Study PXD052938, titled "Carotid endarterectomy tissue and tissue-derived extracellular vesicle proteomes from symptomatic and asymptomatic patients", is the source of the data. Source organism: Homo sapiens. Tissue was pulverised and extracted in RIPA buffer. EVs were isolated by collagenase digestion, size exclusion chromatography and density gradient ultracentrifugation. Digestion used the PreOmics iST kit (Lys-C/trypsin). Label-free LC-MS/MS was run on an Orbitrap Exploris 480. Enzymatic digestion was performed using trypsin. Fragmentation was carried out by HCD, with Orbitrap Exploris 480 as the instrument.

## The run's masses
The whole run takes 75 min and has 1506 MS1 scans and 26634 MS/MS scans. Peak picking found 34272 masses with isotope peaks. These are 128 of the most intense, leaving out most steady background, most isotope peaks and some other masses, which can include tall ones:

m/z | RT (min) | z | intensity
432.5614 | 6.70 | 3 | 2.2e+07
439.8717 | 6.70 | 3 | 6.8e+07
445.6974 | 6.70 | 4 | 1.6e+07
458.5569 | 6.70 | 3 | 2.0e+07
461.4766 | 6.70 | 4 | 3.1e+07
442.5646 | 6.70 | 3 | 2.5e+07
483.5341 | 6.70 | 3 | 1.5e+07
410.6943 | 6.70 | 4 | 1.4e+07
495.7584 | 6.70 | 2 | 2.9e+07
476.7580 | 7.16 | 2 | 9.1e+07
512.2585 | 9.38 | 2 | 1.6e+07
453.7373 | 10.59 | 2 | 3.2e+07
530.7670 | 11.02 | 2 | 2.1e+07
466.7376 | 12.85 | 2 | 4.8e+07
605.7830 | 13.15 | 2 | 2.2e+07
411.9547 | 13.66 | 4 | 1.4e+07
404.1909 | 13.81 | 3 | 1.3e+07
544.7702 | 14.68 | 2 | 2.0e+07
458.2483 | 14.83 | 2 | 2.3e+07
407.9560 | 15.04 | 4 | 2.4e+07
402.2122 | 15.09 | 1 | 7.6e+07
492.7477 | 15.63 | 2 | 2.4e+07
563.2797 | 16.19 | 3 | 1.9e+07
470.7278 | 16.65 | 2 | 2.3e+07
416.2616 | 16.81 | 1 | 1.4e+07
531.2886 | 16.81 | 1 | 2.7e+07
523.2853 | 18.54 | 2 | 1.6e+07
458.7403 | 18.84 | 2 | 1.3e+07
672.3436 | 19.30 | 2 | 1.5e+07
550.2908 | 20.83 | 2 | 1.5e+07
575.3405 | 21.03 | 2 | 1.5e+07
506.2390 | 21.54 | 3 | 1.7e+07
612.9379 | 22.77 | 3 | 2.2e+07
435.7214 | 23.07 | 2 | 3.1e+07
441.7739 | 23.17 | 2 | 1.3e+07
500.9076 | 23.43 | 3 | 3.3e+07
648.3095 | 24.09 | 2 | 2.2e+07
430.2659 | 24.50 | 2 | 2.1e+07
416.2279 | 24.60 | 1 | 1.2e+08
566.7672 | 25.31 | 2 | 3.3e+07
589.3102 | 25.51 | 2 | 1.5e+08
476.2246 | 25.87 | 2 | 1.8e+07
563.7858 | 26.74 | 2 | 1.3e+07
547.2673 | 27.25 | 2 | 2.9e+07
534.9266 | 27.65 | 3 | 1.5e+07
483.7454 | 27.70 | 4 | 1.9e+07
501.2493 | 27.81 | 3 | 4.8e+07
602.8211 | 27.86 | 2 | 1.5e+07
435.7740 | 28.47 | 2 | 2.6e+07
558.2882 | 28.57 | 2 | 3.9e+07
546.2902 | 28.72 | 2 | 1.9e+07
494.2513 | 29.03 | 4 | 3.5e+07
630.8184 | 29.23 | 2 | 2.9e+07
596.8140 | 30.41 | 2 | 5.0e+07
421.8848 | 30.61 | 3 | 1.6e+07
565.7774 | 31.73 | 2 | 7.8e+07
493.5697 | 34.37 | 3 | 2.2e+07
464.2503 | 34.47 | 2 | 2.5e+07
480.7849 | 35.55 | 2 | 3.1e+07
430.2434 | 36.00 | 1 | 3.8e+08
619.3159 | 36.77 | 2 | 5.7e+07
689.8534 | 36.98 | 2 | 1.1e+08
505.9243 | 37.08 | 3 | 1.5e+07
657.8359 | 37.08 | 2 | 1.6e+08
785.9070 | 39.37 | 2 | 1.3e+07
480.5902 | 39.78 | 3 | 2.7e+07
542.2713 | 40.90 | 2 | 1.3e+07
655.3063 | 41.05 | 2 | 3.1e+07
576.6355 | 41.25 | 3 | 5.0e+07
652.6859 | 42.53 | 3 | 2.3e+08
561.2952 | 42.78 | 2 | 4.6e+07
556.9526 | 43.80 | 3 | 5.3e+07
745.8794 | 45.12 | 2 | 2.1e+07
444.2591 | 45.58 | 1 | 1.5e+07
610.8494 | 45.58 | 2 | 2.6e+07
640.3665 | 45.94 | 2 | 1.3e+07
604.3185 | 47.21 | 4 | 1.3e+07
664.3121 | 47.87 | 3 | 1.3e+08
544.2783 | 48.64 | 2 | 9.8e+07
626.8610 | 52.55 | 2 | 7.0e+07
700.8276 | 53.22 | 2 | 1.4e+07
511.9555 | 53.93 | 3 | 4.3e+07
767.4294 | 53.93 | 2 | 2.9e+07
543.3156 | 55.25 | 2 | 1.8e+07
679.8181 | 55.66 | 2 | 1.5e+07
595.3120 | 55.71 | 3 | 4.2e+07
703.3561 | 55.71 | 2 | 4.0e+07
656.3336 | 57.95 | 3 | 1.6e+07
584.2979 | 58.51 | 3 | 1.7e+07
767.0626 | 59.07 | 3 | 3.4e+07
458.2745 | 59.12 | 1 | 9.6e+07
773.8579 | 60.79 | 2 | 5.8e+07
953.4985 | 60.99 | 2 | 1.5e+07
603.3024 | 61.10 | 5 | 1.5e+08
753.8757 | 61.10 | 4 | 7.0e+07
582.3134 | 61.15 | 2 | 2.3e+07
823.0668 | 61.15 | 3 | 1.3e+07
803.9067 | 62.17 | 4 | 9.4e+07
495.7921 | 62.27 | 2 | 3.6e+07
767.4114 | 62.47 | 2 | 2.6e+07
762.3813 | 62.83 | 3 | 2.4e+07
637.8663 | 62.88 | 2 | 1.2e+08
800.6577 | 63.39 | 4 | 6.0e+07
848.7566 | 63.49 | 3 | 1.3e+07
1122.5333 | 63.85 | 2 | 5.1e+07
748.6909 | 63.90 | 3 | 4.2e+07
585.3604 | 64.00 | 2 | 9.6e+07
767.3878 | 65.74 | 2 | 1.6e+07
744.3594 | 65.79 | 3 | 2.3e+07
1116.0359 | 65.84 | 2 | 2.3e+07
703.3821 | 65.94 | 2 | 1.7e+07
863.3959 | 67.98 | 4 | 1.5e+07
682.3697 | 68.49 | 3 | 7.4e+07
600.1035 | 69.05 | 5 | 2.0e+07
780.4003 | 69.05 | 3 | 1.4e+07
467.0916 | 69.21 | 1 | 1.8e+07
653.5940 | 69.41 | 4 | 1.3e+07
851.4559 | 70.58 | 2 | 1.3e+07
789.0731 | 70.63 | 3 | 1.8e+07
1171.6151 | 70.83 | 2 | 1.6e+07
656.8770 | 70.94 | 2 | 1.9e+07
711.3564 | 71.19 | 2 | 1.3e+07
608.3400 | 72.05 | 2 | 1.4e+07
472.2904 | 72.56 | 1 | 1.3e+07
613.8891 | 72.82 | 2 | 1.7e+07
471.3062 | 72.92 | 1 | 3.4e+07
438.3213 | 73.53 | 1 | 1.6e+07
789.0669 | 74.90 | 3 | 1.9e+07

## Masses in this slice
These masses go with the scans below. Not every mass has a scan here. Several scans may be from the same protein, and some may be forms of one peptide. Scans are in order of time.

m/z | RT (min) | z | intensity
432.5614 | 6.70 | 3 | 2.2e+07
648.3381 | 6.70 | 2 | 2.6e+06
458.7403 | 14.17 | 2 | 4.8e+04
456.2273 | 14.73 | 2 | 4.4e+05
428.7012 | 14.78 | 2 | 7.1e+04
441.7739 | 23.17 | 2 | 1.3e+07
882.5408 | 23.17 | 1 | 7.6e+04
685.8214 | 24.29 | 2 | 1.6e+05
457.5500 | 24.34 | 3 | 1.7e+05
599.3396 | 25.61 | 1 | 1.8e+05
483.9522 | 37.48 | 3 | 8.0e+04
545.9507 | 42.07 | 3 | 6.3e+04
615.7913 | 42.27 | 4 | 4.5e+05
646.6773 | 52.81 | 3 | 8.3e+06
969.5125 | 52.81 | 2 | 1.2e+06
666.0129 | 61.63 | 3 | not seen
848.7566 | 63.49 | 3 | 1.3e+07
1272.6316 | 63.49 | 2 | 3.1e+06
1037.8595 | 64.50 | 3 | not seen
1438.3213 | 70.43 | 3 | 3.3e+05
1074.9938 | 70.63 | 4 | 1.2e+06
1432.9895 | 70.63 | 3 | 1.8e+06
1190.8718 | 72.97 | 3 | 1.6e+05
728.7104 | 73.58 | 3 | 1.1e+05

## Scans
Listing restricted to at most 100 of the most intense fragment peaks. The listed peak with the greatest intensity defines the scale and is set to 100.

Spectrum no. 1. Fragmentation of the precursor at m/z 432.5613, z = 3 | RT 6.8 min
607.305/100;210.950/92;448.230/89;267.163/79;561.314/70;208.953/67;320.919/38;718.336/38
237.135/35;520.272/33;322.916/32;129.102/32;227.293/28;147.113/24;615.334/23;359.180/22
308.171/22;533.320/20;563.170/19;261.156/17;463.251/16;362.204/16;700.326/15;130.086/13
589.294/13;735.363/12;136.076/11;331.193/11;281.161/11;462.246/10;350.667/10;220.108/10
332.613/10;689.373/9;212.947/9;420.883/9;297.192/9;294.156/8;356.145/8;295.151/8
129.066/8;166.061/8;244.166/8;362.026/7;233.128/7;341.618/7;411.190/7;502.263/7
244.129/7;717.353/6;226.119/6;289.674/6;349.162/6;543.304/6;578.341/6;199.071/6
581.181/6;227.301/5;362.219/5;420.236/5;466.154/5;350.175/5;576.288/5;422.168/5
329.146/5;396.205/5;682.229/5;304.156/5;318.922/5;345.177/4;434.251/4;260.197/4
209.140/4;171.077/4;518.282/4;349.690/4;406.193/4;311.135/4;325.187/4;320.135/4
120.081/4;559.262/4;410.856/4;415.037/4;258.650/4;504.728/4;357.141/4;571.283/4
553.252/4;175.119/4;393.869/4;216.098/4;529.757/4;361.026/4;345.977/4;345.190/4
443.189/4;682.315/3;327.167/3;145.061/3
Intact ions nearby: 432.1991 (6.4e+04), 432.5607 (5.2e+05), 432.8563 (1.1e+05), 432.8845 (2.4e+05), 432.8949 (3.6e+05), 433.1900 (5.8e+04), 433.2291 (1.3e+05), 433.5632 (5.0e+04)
Ranking:
1. VHGPGIQSGTTNK, probability 99%
Matched peaks: y1 +K at 147.113, y2 +N at 261.156, y3 +T at 362.204, y4 +T at 463.251, y5 +G at 520.272, y6 +S at 607.305, y6(2+) at 304.156, y7 +Q at 735.363, b2 +VH at 237.135, b3 +G at 294.156, b5 +PG at 448.230, b6 +I at 561.314, b6(2+) at 281.161, b7 +Q at 689.373, b7(2+) at 345.190, y1-18 at 129.102, y1-17 at 130.086, y2-17 at 244.129, y3-17 at 345.177, y5-18 at 502.263, y6-18 at 589.294, y6-18(2+) at 295.151, y7-18 at 717.353, y7-17 at 718.336, y7-18(2+) at 359.180, b6-18 at 543.304, a2 at 209.140, a5 at 420.236, a6 at 533.320, int SG at 145.061, int QS at 216.098, int GPGI at 325.187, int HGPG at 349.162

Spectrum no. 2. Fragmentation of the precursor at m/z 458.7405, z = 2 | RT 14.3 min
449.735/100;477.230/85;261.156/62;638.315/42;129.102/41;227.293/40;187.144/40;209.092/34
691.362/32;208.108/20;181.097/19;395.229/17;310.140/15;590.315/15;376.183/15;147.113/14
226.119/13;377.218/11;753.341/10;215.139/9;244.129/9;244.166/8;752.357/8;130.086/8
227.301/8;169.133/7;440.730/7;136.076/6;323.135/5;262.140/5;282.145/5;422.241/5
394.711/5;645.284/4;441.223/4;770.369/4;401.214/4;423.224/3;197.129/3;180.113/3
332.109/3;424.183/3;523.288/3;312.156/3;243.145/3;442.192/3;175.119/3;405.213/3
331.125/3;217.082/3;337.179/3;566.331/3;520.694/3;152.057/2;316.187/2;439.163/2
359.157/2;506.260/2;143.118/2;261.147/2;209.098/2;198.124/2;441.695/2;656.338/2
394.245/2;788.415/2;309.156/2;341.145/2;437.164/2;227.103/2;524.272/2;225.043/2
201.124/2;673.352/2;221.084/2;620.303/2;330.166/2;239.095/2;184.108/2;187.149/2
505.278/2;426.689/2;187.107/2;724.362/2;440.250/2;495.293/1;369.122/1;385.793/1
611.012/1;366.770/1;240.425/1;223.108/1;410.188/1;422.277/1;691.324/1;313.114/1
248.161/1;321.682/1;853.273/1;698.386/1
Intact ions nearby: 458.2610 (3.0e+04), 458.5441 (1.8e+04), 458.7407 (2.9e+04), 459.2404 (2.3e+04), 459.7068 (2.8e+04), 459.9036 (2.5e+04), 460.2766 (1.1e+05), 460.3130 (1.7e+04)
Ranking:
1. QPTITDNK, probability 99%
Matched peaks: y1 +K at 147.113, y2 +N at 261.156, y3 +D at 376.183, y4 +T at 477.230, y5 +I at 590.315, y6 +T at 691.362, y7 +P at 788.415, y7(2+) at 394.711, b2 +QP at 226.119, b4 +TI at 440.250, b7 +TDN at 770.369, y1-18 at 129.102, y1-17 at 130.086, y2-18 at 243.145, y2-17 at 244.129, y3-17 at 359.157, y6-18 at 673.352, y6-18(2+) at 337.179, b2-18 at 208.108, b2-17 at 209.092, b3-18 at 309.156, b3-17 at 310.140, b4-18 at 422.241, b4-17 at 423.224, b5-18 at 523.288, b5-17 at 524.272, b6-18 at 638.315, b7-18 at 752.357, b7-17 at 753.341, a2 at 198.124, parent-18(2+) at 449.735, int TI-28 at 187.144, int TI-18 at 197.129, int TI at 215.139, int TD at 217.082, int ITD-18 at 312.156, int TDN-18 at 313.114, int TIT at 316.187, int ITD at 330.166, int TDN at 331.125

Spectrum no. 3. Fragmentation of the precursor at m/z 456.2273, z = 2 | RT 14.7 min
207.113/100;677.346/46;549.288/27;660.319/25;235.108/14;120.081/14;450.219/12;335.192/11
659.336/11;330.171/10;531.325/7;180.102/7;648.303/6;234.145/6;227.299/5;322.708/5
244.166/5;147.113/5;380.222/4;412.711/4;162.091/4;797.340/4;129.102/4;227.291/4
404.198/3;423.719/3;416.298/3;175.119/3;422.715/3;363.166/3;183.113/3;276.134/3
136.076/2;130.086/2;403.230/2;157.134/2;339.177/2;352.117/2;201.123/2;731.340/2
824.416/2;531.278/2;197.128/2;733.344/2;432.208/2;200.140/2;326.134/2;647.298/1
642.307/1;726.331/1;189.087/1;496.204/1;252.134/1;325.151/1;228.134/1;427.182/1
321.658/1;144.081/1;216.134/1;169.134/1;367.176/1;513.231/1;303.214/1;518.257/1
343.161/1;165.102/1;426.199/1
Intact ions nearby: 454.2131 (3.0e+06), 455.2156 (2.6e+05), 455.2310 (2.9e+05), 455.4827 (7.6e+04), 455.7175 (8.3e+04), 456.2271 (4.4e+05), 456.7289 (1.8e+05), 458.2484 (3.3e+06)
Ranking:
1. SFQVDTSK, probability 99%
Matched peaks: y1 +K at 147.113, y2 +S at 234.145, y3 +T at 335.192, y4 +D at 450.219, y5 +V at 549.288, y6 +Q at 677.346, y6(2+) at 339.177, y7 +F at 824.416, y7(2+) at 412.711, b2 +SF at 235.108, b3 +Q at 363.166, y1-18 at 129.102, y1-17 at 130.086, y2-18 at 216.134, y4-18 at 432.208, y5-18 at 531.278, y6-18 at 659.336, y6-17 at 660.319, y6-18(2+) at 330.171, y7-17(2+) at 404.198, a2 at 207.113, int TS at 189.087, int QV-28 at 200.140, int QV at 228.134, int FQ at 276.134, int QVD at 343.161, immonium F at 120.081

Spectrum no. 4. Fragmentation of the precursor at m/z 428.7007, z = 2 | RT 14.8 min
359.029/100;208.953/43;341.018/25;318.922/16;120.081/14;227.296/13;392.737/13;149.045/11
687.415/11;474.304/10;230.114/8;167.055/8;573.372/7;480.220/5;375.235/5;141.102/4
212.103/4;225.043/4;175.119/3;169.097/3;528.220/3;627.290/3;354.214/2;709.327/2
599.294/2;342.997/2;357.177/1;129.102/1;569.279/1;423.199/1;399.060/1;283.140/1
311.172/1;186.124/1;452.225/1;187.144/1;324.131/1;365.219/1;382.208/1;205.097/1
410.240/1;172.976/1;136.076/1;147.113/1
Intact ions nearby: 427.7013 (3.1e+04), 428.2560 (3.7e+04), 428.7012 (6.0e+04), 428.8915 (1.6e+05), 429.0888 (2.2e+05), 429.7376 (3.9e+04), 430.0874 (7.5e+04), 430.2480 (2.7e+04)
Ranking:
1. FGGEHVPN, probability 60%
Matched peaks: y2 +PN at 230.114, y7 at 709.327, b2 +FG at 205.097, b5 +GEH at 528.220, b6 +V at 627.290, y2-18 at 212.103, y3-18 at 311.172, a6 at 599.294, immonium F at 120.081

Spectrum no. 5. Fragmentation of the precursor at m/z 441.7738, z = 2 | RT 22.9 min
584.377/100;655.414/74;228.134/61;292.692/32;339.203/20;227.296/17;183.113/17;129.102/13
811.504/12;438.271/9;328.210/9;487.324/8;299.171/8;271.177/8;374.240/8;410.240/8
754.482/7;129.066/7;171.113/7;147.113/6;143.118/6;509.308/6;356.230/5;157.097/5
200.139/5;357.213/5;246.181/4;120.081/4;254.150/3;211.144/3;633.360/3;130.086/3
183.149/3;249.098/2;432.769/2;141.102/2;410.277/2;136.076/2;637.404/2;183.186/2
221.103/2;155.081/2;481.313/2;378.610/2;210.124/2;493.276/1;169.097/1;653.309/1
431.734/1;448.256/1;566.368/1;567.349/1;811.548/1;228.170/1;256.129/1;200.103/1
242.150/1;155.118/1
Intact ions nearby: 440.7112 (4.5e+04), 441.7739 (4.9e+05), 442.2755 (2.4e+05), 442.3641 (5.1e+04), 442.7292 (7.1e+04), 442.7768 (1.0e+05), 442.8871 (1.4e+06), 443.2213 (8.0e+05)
Ranking:
1. AGVAPLQVK, probability 99%
Matched peaks: y1 +K at 147.113, y2 +V at 246.181, y3 +Q at 374.240, y4 +L at 487.324, y5 +P at 584.377, y5(2+) at 292.692, y6 +A at 655.414, y6(2+) at 328.210, y7 +V at 754.482, y8 +G at 811.504, b2 +AG at 129.066, b3 +V at 228.134, b4 +A at 299.171, b6 +PL at 509.308, y1-18 at 129.102, y1-17 at 130.086, y2-18 at 228.170, y3-18 at 356.230, y3-17 at 357.213, y5-17 at 567.349, b3-18 at 210.124, a3 at 200.139, a4 at 271.177, a6 at 481.313, parent-18(2+) at 432.769, int AP-28 at 141.102, int VA-28 at 143.118, int GV at 157.097, int AP at 169.097, int VA at 171.113, int PL-28 at 183.149, int PL at 211.144, int LQ at 242.150, int PLQ at 339.203, int APLQ at 410.240, int PLQV at 438.271

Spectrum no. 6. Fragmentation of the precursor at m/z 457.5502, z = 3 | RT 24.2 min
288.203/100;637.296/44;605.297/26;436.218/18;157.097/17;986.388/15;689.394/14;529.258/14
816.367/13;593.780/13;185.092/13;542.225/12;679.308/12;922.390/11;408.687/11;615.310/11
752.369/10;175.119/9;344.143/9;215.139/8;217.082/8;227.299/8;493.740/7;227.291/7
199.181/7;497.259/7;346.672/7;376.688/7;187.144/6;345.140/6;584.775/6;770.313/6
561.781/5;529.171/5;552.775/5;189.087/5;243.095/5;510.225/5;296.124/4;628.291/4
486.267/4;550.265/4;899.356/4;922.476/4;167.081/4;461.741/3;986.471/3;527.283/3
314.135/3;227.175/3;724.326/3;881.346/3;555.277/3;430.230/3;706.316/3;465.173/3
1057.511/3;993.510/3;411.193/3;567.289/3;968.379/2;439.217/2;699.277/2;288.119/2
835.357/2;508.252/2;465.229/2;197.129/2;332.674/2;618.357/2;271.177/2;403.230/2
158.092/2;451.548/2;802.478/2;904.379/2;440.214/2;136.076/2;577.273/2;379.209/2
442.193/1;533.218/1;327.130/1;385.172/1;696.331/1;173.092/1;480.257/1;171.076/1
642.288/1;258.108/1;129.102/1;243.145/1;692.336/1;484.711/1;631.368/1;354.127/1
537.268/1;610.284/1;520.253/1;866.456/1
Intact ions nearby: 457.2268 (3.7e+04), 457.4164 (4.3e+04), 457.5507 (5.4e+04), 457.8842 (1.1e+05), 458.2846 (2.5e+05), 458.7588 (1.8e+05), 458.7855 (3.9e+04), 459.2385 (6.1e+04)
Ranking:
1. PSEAGLHEM[+15.9949]DIR, probability 99%
Matched peaks: y1 +R at 175.119, y2 +I at 288.203, y3 +D at 403.230, y4 +M[+15.9949] at 550.265, y5 +E at 679.308, y6 +H at 816.367, y6(2+) at 408.687, y7(2+) +L at 465.229, y8 +G at 986.471, y8(2+) at 493.740, y9 +A at 1057.511, y9(2+) at 529.258, y10(2+) +E at 593.780, y11(2+) +S at 637.296, b2 +PS at 185.092, b3 +E at 314.135, b4 +A at 385.172, b5 +G at 442.193, b6 +L at 555.277, b7 +H at 692.336, b7(2+) at 346.672, b8(2+) +E at 411.193, b9(2+) +M[+15.9949] at 484.711, b10(2+) +D at 542.225, y1-17 at 158.092, y2-17 at 271.177, y4-64 at 486.267, y5-64 at 615.310, y6-64 at 752.369, y6-64(2+) at 376.688, y8-64 at 922.476, y8-64(2+) at 461.741, y9-64 at 993.510, y9-64(2+) at 497.259, y9-18(2+) at 520.253, y10-64(2+) at 561.781, y10-18(2+) at 584.775, y11-64(2+) at 605.297, y11-18(2+) at 628.291, b2-18 at 167.081, b3-18 at 296.124, b6-18 at 537.268, b10-18(2+) at 533.218, a2 at 157.097, a6 at 527.283, parent-64(3+) at 436.218, parent-18(3+) at 451.548, int SE-28 at 189.087, int SE at 217.082, int EAG at 258.108, int SEA at 288.119, int SEAG at 345.140, int AGLH at 379.209, int HEM[+15.9949]D at 529.171

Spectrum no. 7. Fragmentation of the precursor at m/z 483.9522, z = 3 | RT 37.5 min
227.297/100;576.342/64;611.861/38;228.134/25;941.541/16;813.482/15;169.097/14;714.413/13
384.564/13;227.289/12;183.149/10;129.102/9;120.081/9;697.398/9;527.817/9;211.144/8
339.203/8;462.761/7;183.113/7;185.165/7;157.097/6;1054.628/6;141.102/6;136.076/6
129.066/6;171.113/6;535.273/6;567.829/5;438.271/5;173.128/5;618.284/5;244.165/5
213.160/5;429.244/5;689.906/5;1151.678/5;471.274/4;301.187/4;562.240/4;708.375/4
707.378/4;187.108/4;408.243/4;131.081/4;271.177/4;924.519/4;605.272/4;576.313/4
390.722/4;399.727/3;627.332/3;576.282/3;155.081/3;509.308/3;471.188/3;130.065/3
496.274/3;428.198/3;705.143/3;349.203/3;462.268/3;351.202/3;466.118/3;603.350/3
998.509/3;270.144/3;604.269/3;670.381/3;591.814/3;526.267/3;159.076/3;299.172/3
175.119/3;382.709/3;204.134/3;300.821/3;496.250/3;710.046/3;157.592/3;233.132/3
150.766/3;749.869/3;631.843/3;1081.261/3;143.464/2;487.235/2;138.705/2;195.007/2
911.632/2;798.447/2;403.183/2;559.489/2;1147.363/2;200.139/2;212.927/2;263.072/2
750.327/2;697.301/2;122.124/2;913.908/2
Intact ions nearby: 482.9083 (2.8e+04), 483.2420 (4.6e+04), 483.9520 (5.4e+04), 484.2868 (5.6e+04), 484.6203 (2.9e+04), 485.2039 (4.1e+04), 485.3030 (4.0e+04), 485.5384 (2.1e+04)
Compared with scan 5, this peptide measures about 567.30 Da heavier. Recurring here: scan 5's b2, b3, b4 and b6. Moved by the same mass: scan 5's y1 to 714.413 (y6 here), y2 to 813.482 (y7 here), y3 to 941.541 (y8 here), y4 to 1054.628 (y9 here), y5 to 1151.678 (y10 here).
Ranking:
1. AGVAPLQVK[+58.0055]VQGPK, probability 75%
Matched peaks: y2 +PK at 244.165, y3 +G at 301.187, y4 +Q at 429.244, y6 +K[+58.0055]V at 714.413, y7 +V at 813.482, y8 +Q at 941.541, y8(2+) at 471.274, y9 +L at 1054.628, y9(2+) at 527.817, y10 +P at 1151.678, y10(2+) at 576.342, y11(2+) +A at 611.861, y11(3+) at 408.243, y13(2+) +GV at 689.906, b2 +AG at 129.066, b3 +V at 228.134, b4 +A at 299.172, b6 +PL at 509.308, y1-18 at 129.102, y8-17 at 924.519, y8-17(2+) at 462.761, y10-17(2+) at 567.829, y11-17(2+) at 603.350, a3 at 200.139, a4 at 271.177, int PLQ at 339.203, int PLQV at 438.271

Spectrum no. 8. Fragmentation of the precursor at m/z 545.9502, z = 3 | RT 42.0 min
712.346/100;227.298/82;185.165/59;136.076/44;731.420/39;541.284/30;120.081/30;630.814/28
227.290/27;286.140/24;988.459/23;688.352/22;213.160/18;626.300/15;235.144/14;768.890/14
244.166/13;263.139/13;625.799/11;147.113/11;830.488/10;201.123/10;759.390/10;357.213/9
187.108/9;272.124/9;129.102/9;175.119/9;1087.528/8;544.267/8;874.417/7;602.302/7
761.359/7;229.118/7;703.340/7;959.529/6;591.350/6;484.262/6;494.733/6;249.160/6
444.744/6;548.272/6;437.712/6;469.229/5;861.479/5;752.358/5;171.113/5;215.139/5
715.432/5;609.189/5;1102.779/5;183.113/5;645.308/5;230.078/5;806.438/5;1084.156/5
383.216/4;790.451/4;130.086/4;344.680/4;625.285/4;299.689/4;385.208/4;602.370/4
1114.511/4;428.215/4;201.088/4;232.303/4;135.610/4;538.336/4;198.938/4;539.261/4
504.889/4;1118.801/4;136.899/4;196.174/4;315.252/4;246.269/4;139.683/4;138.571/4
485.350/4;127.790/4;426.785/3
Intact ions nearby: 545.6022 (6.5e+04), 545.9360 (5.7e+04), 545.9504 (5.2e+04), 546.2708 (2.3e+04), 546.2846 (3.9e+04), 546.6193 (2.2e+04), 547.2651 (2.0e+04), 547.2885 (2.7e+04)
Ranking:
1. VLYGDEEVPRSPFK, probability 99%
Matched peaks: y1 +K at 147.113, y6 at 731.420, y7 +V at 830.488, y8 +E at 959.529, y10(2+) +DE at 602.302, y11(2+) +G at 630.814, y12(2+) +Y at 712.346, y13(2+) +L at 768.890, b2 +VL at 213.160, b5 +YGD at 548.272, y1-18 at 129.102, y1-17 at 130.086, y12-18(2+) at 703.340, a2 at 185.165, int EV-28 at 201.123, int EV at 229.118, immonium F at 120.081, immonium Y at 136.076

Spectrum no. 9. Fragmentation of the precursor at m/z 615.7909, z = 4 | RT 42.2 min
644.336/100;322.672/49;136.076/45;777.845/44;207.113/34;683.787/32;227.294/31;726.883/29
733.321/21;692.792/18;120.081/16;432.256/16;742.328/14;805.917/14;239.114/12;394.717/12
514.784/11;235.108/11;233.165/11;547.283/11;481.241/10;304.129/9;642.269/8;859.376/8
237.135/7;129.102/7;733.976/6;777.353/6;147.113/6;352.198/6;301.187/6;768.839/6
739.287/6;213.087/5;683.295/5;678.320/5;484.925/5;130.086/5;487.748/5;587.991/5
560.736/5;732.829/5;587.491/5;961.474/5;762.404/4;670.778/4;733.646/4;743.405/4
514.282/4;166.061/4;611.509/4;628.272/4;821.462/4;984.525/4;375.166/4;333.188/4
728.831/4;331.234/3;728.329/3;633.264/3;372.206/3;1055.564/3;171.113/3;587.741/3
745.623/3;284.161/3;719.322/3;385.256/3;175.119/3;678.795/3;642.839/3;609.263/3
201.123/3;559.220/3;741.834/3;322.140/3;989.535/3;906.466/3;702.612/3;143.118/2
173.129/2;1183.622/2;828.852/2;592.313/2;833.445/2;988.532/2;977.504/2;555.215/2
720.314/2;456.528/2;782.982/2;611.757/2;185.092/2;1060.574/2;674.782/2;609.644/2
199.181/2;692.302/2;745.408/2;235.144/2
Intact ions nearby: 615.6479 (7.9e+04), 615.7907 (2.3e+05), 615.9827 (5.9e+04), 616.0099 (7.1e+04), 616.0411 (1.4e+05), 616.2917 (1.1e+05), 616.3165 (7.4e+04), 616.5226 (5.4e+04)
Ranking:
1. THIQ[+0.9840]DNHDGTYTVAYVPDVTGR, probability 80%
2. THIQDN[+0.9840]HDGTYTVAYVPDVTGR, probability 20%
Matched peaks for the leading candidate: y1 +R at 175.119, y3 +TG at 333.188, y4 +V at 432.256, y5 +D at 547.283, y6 +P at 644.336, y6(2+) at 322.672, y7 +V at 743.405, y7(2+) at 372.206, y8 +Y at 906.466, y9 +A at 977.504, b2 +TH at 239.114, b3 +I at 352.198, b4 +Q[+0.9840] at 481.241, b10(2+) at 560.736, b11(2+) +Y at 642.269, b12(2+) +T at 692.792, b13(2+) +V at 742.328, b14(2+) +A at 777.845, b15(2+) +Y at 859.376, b6-18 at 692.302, b11-18(2+) at 633.264, b12-18(2+) at 683.787, b13-18(2+) at 733.321, b14-18(2+) at 768.839, int VA-28 at 143.118, int VA at 171.113, int TV-28 at 173.129, int PD-28 at 185.092, int TV at 201.123, int AY-28 at 207.113, int PD at 213.087, int AY at 235.108, int GTY-18 at 304.129, int GTY at 322.140, immonium Y at 136.076

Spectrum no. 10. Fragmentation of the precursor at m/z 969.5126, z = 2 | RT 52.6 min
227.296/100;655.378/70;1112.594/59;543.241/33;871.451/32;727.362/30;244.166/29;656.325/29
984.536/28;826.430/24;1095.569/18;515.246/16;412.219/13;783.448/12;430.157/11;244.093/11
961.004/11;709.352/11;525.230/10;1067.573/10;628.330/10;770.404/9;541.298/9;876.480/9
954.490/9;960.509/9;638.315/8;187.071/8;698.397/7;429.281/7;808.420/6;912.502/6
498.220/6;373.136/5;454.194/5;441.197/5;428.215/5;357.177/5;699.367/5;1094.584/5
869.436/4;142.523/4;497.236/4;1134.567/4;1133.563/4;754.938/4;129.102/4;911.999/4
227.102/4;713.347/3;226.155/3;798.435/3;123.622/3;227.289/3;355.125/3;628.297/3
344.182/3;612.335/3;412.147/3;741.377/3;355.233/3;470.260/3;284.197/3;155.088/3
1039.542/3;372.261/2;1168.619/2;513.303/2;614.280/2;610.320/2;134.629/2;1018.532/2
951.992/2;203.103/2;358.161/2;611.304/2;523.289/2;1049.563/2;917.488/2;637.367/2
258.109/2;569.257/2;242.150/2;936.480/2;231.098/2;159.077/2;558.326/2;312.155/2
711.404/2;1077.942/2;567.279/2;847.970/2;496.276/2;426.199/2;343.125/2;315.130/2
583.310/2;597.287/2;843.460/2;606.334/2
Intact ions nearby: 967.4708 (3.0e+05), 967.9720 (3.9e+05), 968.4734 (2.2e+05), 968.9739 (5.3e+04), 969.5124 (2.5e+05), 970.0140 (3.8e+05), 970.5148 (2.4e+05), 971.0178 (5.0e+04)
Ranking:
1. DAGEGLLAVQITDPEGKPK, probability 99%
Matched peaks: y2 +PK at 244.166, y3 +K at 372.261, y4 +G at 429.281, y5 +E at 558.326, y6 +P at 655.378, y7 +D at 770.404, y8 +T at 871.451, y9 +I at 984.536, y10 +Q at 1112.594, y11(2+) +V at 606.334, y13(2+) +LA at 698.397, y14(2+) +L at 754.938, y15(2+) +G at 783.448, y16(2+) +E at 847.970, y17(2+) +G at 876.480, y18(2+) +A at 911.999, b2 +DA at 187.071, b3 +G at 244.093, b4 +E at 373.136, b5 +G at 430.157, b6 +L at 543.241, b7 +L at 656.325, b8 +A at 727.362, b9 +V at 826.430, b10 +Q at 954.490, b11 +I at 1067.573, b12 +T at 1168.619, y1-18 at 129.102, y2-18 at 226.155, y3-17 at 355.233, y5-17 at 541.298, y6-18 at 637.367, y10-18 at 1094.584, y10-17 at 1095.569, b4-18 at 355.125, b5-18 at 412.147, b6-18 at 525.230, b7-18 at 638.315, b8-18 at 709.352, b9-18 at 808.420, b10-18 at 936.480, b11-18 at 1049.563, a2 at 159.077, a6 at 515.246, a7 at 628.330, a8 at 699.367, a9 at 798.435, parent-18(2+) at 960.509, parent-17(2+) at 961.004, int PE at 227.102, int QI at 242.150, int AGE at 258.109, int GLL at 284.197, int AGEG at 315.130, int GEGL at 357.177, int PEGK at 412.219, y18(2+) M+1 at 912.502

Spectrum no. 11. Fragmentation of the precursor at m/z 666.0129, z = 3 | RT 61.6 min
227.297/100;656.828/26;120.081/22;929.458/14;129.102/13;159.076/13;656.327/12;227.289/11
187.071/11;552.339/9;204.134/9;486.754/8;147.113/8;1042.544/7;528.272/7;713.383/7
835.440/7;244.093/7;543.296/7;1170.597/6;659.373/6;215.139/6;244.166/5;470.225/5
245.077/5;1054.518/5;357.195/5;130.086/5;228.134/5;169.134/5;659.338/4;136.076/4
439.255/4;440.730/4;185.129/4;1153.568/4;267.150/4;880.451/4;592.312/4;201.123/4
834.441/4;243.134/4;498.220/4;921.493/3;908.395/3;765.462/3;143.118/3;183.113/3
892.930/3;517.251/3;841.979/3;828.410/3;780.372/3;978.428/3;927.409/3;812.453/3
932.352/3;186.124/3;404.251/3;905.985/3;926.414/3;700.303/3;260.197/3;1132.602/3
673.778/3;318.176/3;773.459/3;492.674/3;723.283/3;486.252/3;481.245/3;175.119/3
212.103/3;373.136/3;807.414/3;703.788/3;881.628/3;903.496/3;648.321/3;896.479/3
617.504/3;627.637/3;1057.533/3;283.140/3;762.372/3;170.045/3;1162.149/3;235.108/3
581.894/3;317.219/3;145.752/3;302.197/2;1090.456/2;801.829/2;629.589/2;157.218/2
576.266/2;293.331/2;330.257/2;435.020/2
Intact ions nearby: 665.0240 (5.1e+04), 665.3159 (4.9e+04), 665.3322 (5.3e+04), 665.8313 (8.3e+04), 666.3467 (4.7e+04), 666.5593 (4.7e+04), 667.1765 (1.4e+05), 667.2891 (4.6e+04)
Compared with scan 10, this peptide measures about 58.01 Da heavier. Recurring here: scan 10's b2, b3, b4, b7 and y2. Shifted by that mass: scan 10's y6 to 713.383, y7 to 828.410, y8 to 929.458, y9 to 1042.544, y10 to 1170.597.
Ranking:
1. DAGEGLLAVQITDPEGK[+58.0055]PK, probability 70%
Matched peaks: y1 +K at 147.113, y2 +P at 244.166, y6 at 713.383, y6(2+) at 357.195, y7 +D at 828.410, y8 +T at 929.458, y9 +I at 1042.544, y10 +Q at 1170.597, y15(2+) at 812.453, b2 +DA at 187.071, b3 +G at 244.093, b4 +E at 373.136, b7 +GLL at 656.327, y1-18 at 129.102, y1-17 at 130.086, y10-17 at 1153.568, y17-18(2+) at 896.479, a2 at 159.076, int PEGK[+58.0055] at 470.225

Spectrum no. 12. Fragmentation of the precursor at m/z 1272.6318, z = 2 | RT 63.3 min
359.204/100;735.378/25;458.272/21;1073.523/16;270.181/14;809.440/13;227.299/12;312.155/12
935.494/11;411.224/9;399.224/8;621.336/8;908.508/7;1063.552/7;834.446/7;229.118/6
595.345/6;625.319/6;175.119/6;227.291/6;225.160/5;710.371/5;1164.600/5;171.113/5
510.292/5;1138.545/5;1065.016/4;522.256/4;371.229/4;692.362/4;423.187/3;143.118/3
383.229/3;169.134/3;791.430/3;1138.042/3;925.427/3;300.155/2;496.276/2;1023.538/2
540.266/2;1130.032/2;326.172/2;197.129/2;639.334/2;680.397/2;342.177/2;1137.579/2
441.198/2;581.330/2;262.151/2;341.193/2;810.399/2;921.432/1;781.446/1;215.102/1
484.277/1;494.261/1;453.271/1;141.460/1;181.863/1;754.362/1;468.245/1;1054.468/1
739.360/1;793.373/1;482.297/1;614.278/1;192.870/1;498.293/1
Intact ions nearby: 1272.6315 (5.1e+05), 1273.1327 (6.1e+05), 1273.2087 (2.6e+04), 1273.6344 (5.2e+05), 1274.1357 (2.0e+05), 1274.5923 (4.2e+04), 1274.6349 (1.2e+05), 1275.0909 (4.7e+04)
Ranking:
1. GLVEPVDVVDNADGTQTVNYVPSR, probability 99%
Matched peaks: y1 +R at 175.119, y2 +S at 262.151, y3 +P at 359.204, y4 +V at 458.272, y5 +Y at 621.336, y6 +N at 735.378, y7 +V at 834.446, y8 +T at 935.494, y9 +Q at 1063.552, y10 +T at 1164.600, y20(2+) at 1073.523, y21(2+) +E at 1138.042, b2 +GL at 171.113, b3 +V at 270.181, b4 +E at 399.224, b5 +P at 496.276, b6 +V at 595.345, b7 +D at 710.371, b8 +V at 809.440, b9 +V at 908.508, b10 +D at 1023.538, b11 +N at 1137.579, y3-18 at 341.193, y3-17 at 342.177, y20-17(2+) at 1065.016, b7-18 at 692.362, b8-18 at 791.430, a2 at 143.118, a4 at 371.229, a8 at 781.446, int PV-28 at 169.134, int PV at 197.129, int VD at 215.102, int VE at 229.118, int PVD at 312.155, int VEP at 326.172, int PVDV at 411.224, int EPVD at 441.198, int PVDVV at 510.292, int PVDVVD at 625.319, y21(2+) M+1 at 1138.545

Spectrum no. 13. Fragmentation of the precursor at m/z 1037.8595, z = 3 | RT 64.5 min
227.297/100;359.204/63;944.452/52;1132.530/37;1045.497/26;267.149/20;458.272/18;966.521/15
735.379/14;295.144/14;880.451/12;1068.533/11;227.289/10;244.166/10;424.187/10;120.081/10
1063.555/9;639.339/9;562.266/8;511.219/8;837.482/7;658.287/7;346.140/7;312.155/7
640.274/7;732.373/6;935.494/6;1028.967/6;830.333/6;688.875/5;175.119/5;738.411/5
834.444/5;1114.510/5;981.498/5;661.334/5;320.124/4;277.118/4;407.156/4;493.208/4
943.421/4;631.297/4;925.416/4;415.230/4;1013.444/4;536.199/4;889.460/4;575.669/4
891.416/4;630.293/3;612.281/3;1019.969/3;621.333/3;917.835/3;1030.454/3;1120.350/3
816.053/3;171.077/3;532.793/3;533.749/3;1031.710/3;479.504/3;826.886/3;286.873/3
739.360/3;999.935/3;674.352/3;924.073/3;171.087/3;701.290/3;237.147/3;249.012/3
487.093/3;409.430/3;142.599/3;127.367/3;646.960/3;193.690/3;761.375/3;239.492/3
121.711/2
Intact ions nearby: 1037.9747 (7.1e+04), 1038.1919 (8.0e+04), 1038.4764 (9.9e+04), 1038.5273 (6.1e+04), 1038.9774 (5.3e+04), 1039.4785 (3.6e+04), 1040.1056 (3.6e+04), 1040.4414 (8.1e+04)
Relative to scan 12, this peptide measures about 567.31 Da heavier. Recurring here: that scan's y1, y3, y4, y5, y6, y7, y8 and y9. Moved by the same mass: that scan's b2 to 738.411 (b7 here), b3 to 837.482 (b8 here), b4 to 966.521 (b9 here).
Ranking:
1. VQGPK[+58.0055]GLVEPVDVVDNADGTQTVNYVPSR, probability 65%
Matched peaks: y1 +R at 175.119, y3 +PS at 359.204, y4 +V at 458.272, y5 +Y at 621.333, y6 +N at 735.379, y7 +V at 834.444, y8 +T at 935.494, y9 +Q at 1063.555, y14(2+) at 761.375, b7 at 738.411, b8 +V at 837.482, b9 +E at 966.521, b12(2+) +PVD at 639.339, b13(2+) +V at 688.875, int PVD at 312.155

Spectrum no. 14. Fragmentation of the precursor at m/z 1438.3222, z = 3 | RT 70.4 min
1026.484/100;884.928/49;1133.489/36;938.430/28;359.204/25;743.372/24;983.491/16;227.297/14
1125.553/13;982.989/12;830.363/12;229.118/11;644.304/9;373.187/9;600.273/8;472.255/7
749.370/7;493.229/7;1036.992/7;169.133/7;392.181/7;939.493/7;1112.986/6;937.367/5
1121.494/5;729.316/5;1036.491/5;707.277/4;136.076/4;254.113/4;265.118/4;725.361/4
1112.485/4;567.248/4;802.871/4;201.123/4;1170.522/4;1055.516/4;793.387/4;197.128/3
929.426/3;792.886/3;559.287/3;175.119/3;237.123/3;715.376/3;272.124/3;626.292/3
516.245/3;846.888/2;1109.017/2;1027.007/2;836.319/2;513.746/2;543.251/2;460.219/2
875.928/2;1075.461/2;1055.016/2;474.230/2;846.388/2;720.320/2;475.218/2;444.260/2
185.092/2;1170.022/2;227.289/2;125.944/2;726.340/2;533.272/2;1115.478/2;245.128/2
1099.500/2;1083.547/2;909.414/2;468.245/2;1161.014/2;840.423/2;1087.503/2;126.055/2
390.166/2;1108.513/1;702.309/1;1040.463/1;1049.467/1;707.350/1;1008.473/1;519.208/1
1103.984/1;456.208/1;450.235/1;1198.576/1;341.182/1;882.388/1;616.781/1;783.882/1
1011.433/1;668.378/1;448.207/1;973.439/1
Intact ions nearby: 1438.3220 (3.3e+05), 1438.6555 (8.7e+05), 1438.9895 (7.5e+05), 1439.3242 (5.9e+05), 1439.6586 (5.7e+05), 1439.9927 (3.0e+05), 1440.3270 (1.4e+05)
Ranking: unknown

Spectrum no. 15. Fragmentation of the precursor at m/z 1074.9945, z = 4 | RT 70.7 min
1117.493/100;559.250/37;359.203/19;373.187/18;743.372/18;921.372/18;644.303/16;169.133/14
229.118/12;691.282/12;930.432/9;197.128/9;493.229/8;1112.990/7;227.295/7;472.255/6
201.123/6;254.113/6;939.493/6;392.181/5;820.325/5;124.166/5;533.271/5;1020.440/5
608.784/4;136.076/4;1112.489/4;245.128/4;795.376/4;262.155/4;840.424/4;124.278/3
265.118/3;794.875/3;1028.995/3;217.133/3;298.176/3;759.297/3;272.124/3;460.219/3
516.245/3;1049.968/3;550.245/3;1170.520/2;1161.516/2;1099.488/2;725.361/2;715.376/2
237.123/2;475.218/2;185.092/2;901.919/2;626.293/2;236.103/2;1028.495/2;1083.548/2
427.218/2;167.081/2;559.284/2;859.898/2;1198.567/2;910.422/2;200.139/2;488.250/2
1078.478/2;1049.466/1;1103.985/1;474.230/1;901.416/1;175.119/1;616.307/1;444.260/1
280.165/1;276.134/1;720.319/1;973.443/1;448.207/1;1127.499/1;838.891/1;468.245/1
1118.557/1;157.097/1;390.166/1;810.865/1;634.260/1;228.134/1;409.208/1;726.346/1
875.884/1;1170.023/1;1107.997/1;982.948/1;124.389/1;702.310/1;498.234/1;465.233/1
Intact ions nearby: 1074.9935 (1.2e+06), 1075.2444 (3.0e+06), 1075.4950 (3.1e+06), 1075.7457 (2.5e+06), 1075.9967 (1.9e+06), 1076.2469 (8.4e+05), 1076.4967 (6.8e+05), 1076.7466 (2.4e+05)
Ranking:
1. VEYTPYEEGLHSVDVTYDGSPVPSSPFQVPVTEGC[+57.0215]DPSR, probability 99%
Matched peaks: y1 +R at 175.119, y3 +PS at 359.203, y4 +D at 474.230, y5 +C[+57.0215] at 634.260, y6 +G at 691.282, y7 +E at 820.325, y8 +T at 921.372, y9 +V at 1020.440, y10 +P at 1117.493, y10(2+) at 559.250, y11(2+) +V at 608.784, y14(2+) +PFQ at 794.875, y17(2+) +PSS at 930.432, y19(2+) +PV at 1028.495, b2 +VE at 229.118, b3 +Y at 392.181, b4 +T at 493.229, b15(2+) at 859.898, b16(2+) +T at 910.422, b18(2+) +YD at 1049.466, b21(2+) +GSP at 1170.023, y10-18 at 1099.488, y10-18(2+) at 550.245, b4-18 at 475.218, b16-18(2+) at 901.416, b17-18(2+) at 982.948, b20-18(2+) at 1112.489, a2 at 201.123, a4 at 465.233, int SP-28 at 157.097, int SP-18 at 167.081, int PV-28 at 169.133, int SP at 185.092, int PV at 197.128, int QV-28 at 200.139, int PF-28 at 217.133, int QV at 228.134, int YT-28 at 237.123, int PF at 245.128, int PSS-18 at 254.113, int YT at 265.118, int PSS at 272.124, int FQ at 276.134, int PVT-18 at 280.165, int PVT at 298.176, int PFQ at 373.187, int PYE at 390.166, int PVTE at 427.218, int SPFQ at 460.219, int PVPSS at 468.245, int PFQV at 472.255, int PSSPF at 516.245, int PSSPFQ at 644.303, immonium Y at 136.076, y14(2+) M+1 at 795.376, b16-18(2+) M+1 at 901.919, y19(2+) M+1 at 1028.995, b18(2+) M+1 at 1049.968, b20-18(2+) M+1 at 1112.990, b21(2+) M+1 at 1170.520

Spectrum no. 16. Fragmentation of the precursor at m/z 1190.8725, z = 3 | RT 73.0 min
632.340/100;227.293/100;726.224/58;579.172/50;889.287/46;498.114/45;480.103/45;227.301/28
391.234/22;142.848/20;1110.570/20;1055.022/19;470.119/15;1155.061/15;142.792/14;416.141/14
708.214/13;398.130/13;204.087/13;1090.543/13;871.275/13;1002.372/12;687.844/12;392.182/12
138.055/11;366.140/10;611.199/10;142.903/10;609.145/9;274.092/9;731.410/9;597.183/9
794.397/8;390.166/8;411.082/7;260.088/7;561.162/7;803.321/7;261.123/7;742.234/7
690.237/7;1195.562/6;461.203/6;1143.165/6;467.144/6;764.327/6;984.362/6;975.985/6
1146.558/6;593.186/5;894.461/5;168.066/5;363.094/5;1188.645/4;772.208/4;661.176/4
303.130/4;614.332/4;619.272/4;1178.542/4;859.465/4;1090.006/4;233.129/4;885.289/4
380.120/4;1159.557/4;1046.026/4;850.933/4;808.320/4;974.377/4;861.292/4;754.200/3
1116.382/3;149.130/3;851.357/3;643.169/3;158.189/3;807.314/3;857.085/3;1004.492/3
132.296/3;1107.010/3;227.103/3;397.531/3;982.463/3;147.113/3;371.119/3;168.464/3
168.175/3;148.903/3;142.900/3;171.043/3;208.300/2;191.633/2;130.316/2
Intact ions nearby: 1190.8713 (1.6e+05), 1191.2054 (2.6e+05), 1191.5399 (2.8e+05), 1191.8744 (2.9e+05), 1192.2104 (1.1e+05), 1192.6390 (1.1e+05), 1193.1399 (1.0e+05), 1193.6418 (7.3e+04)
Ranking:
1. DGSC[+47.9847]SVEYIPYEAGTYSLNVTYGGHQVPGSPFK, probability 90%
Matched peaks: y1 +K at 147.113, y3 +PF at 391.234, y6 +PGS at 632.340, y7 +V at 731.410, y8 +Q at 859.465, y11 +GGH at 1110.570, y13(2+) +TY at 687.844, y15(2+) +NV at 794.397, y17(2+) +SL at 894.461, y18(2+) +Y at 975.985, y20(2+) +GT at 1055.022, y21(2+) +A at 1090.543, y22(2+) +E at 1155.061, b3 +DGS at 260.088, b4 +C[+47.9847] at 411.082, b5 +S at 498.114, b6 +V at 597.183, b7 +E at 726.224, b8 +Y at 889.287, b9 +I at 1002.372, y6-18 at 614.332, y20-18(2+) at 1046.026, y22-17(2+) at 1146.558, b5-18 at 480.103, b6-18 at 579.172, b7-18 at 708.214, b8-18 at 871.275, b9-18 at 984.362, a5 at 470.119, a8 at 861.292, a9 at 974.377, int PY-28 at 233.129, int PY at 261.123, int PYE at 390.166, int VEY at 392.182, int PYEA at 461.203, int C[+47.9847]SVE at 467.144, int PYEAGT at 619.272

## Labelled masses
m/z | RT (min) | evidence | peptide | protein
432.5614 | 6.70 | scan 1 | VHGPGIQSGTTNK | FLNA
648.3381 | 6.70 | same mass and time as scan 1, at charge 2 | VHGPGIQSGTTNK | FLNA
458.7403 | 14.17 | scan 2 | QPTITDNK | FLNA
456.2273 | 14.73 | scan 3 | SFQVDTSK | FLNA
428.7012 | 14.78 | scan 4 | FGGEHVPN (uncertain) | FLNA, if the peptide is right
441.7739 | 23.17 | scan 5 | AGVAPLQVK | FLNA
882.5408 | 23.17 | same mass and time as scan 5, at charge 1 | AGVAPLQVK | FLNA
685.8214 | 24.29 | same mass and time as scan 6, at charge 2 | PSEAGLHEM[+15.9949]DIR | FLNA
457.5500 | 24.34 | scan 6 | PSEAGLHEM[+15.9949]DIR | FLNA
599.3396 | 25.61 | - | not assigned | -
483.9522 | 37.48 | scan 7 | AGVAPLQVK[+58.0055]VQGPK (uncertain) | FLNA, if the peptide is right
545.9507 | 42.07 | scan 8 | VLYGDEEVPRSPFK | FLNA
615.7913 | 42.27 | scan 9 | THIQ[+0.9840]DNHDGTYTVAYVPDVTGR (site uncertain) | FLNA
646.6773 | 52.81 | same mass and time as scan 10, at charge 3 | DAGEGLLAVQITDPEGKPK | FLNA
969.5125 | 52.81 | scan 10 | DAGEGLLAVQITDPEGKPK | FLNA
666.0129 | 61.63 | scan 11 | DAGEGLLAVQITDPEGK[+58.0055]PK (uncertain) | FLNA, if the peptide is right
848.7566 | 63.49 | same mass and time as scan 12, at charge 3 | GLVEPVDVVDNADGTQTVNYVPSR | FLNA
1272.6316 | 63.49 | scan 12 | GLVEPVDVVDNADGTQTVNYVPSR | FLNA
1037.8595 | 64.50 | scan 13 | VQGPK[+58.0055]GLVEPVDVVDNADGTQTVNYVPSR (uncertain) | FLNA, if the peptide is right
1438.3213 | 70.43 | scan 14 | not assigned | -
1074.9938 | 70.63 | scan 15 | VEYTPYEEGLHSVDVTYDGSPVPSSPFQVPVTEGC[+57.0215]DPSR | FLNA
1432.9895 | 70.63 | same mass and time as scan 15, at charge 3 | VEYTPYEEGLHSVDVTYDGSPVPSSPFQVPVTEGC[+57.0215]DPSR | FLNA
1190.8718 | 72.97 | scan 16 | DGSC[+47.9847]SVEYIPYEAGTYSLNVTYGGHQVPGSPFK | FLNA
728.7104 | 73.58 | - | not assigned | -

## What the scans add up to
- Scans 1, 2, 3, 5, 6, 8, 9, 10, 12, 15 and 16: 11 peptides of Filamin-A (FLNA, P21333). These scans cover residues 1319-1357, 1360-1372, 1407-1439, 1470-1486, 1492-1515, 1523-1536, 1574-1592, 1594-1615, 1817-1824 and 1834-1845 of its 2647 residues. Scans 4, 7, 11 and 13 may belong here too.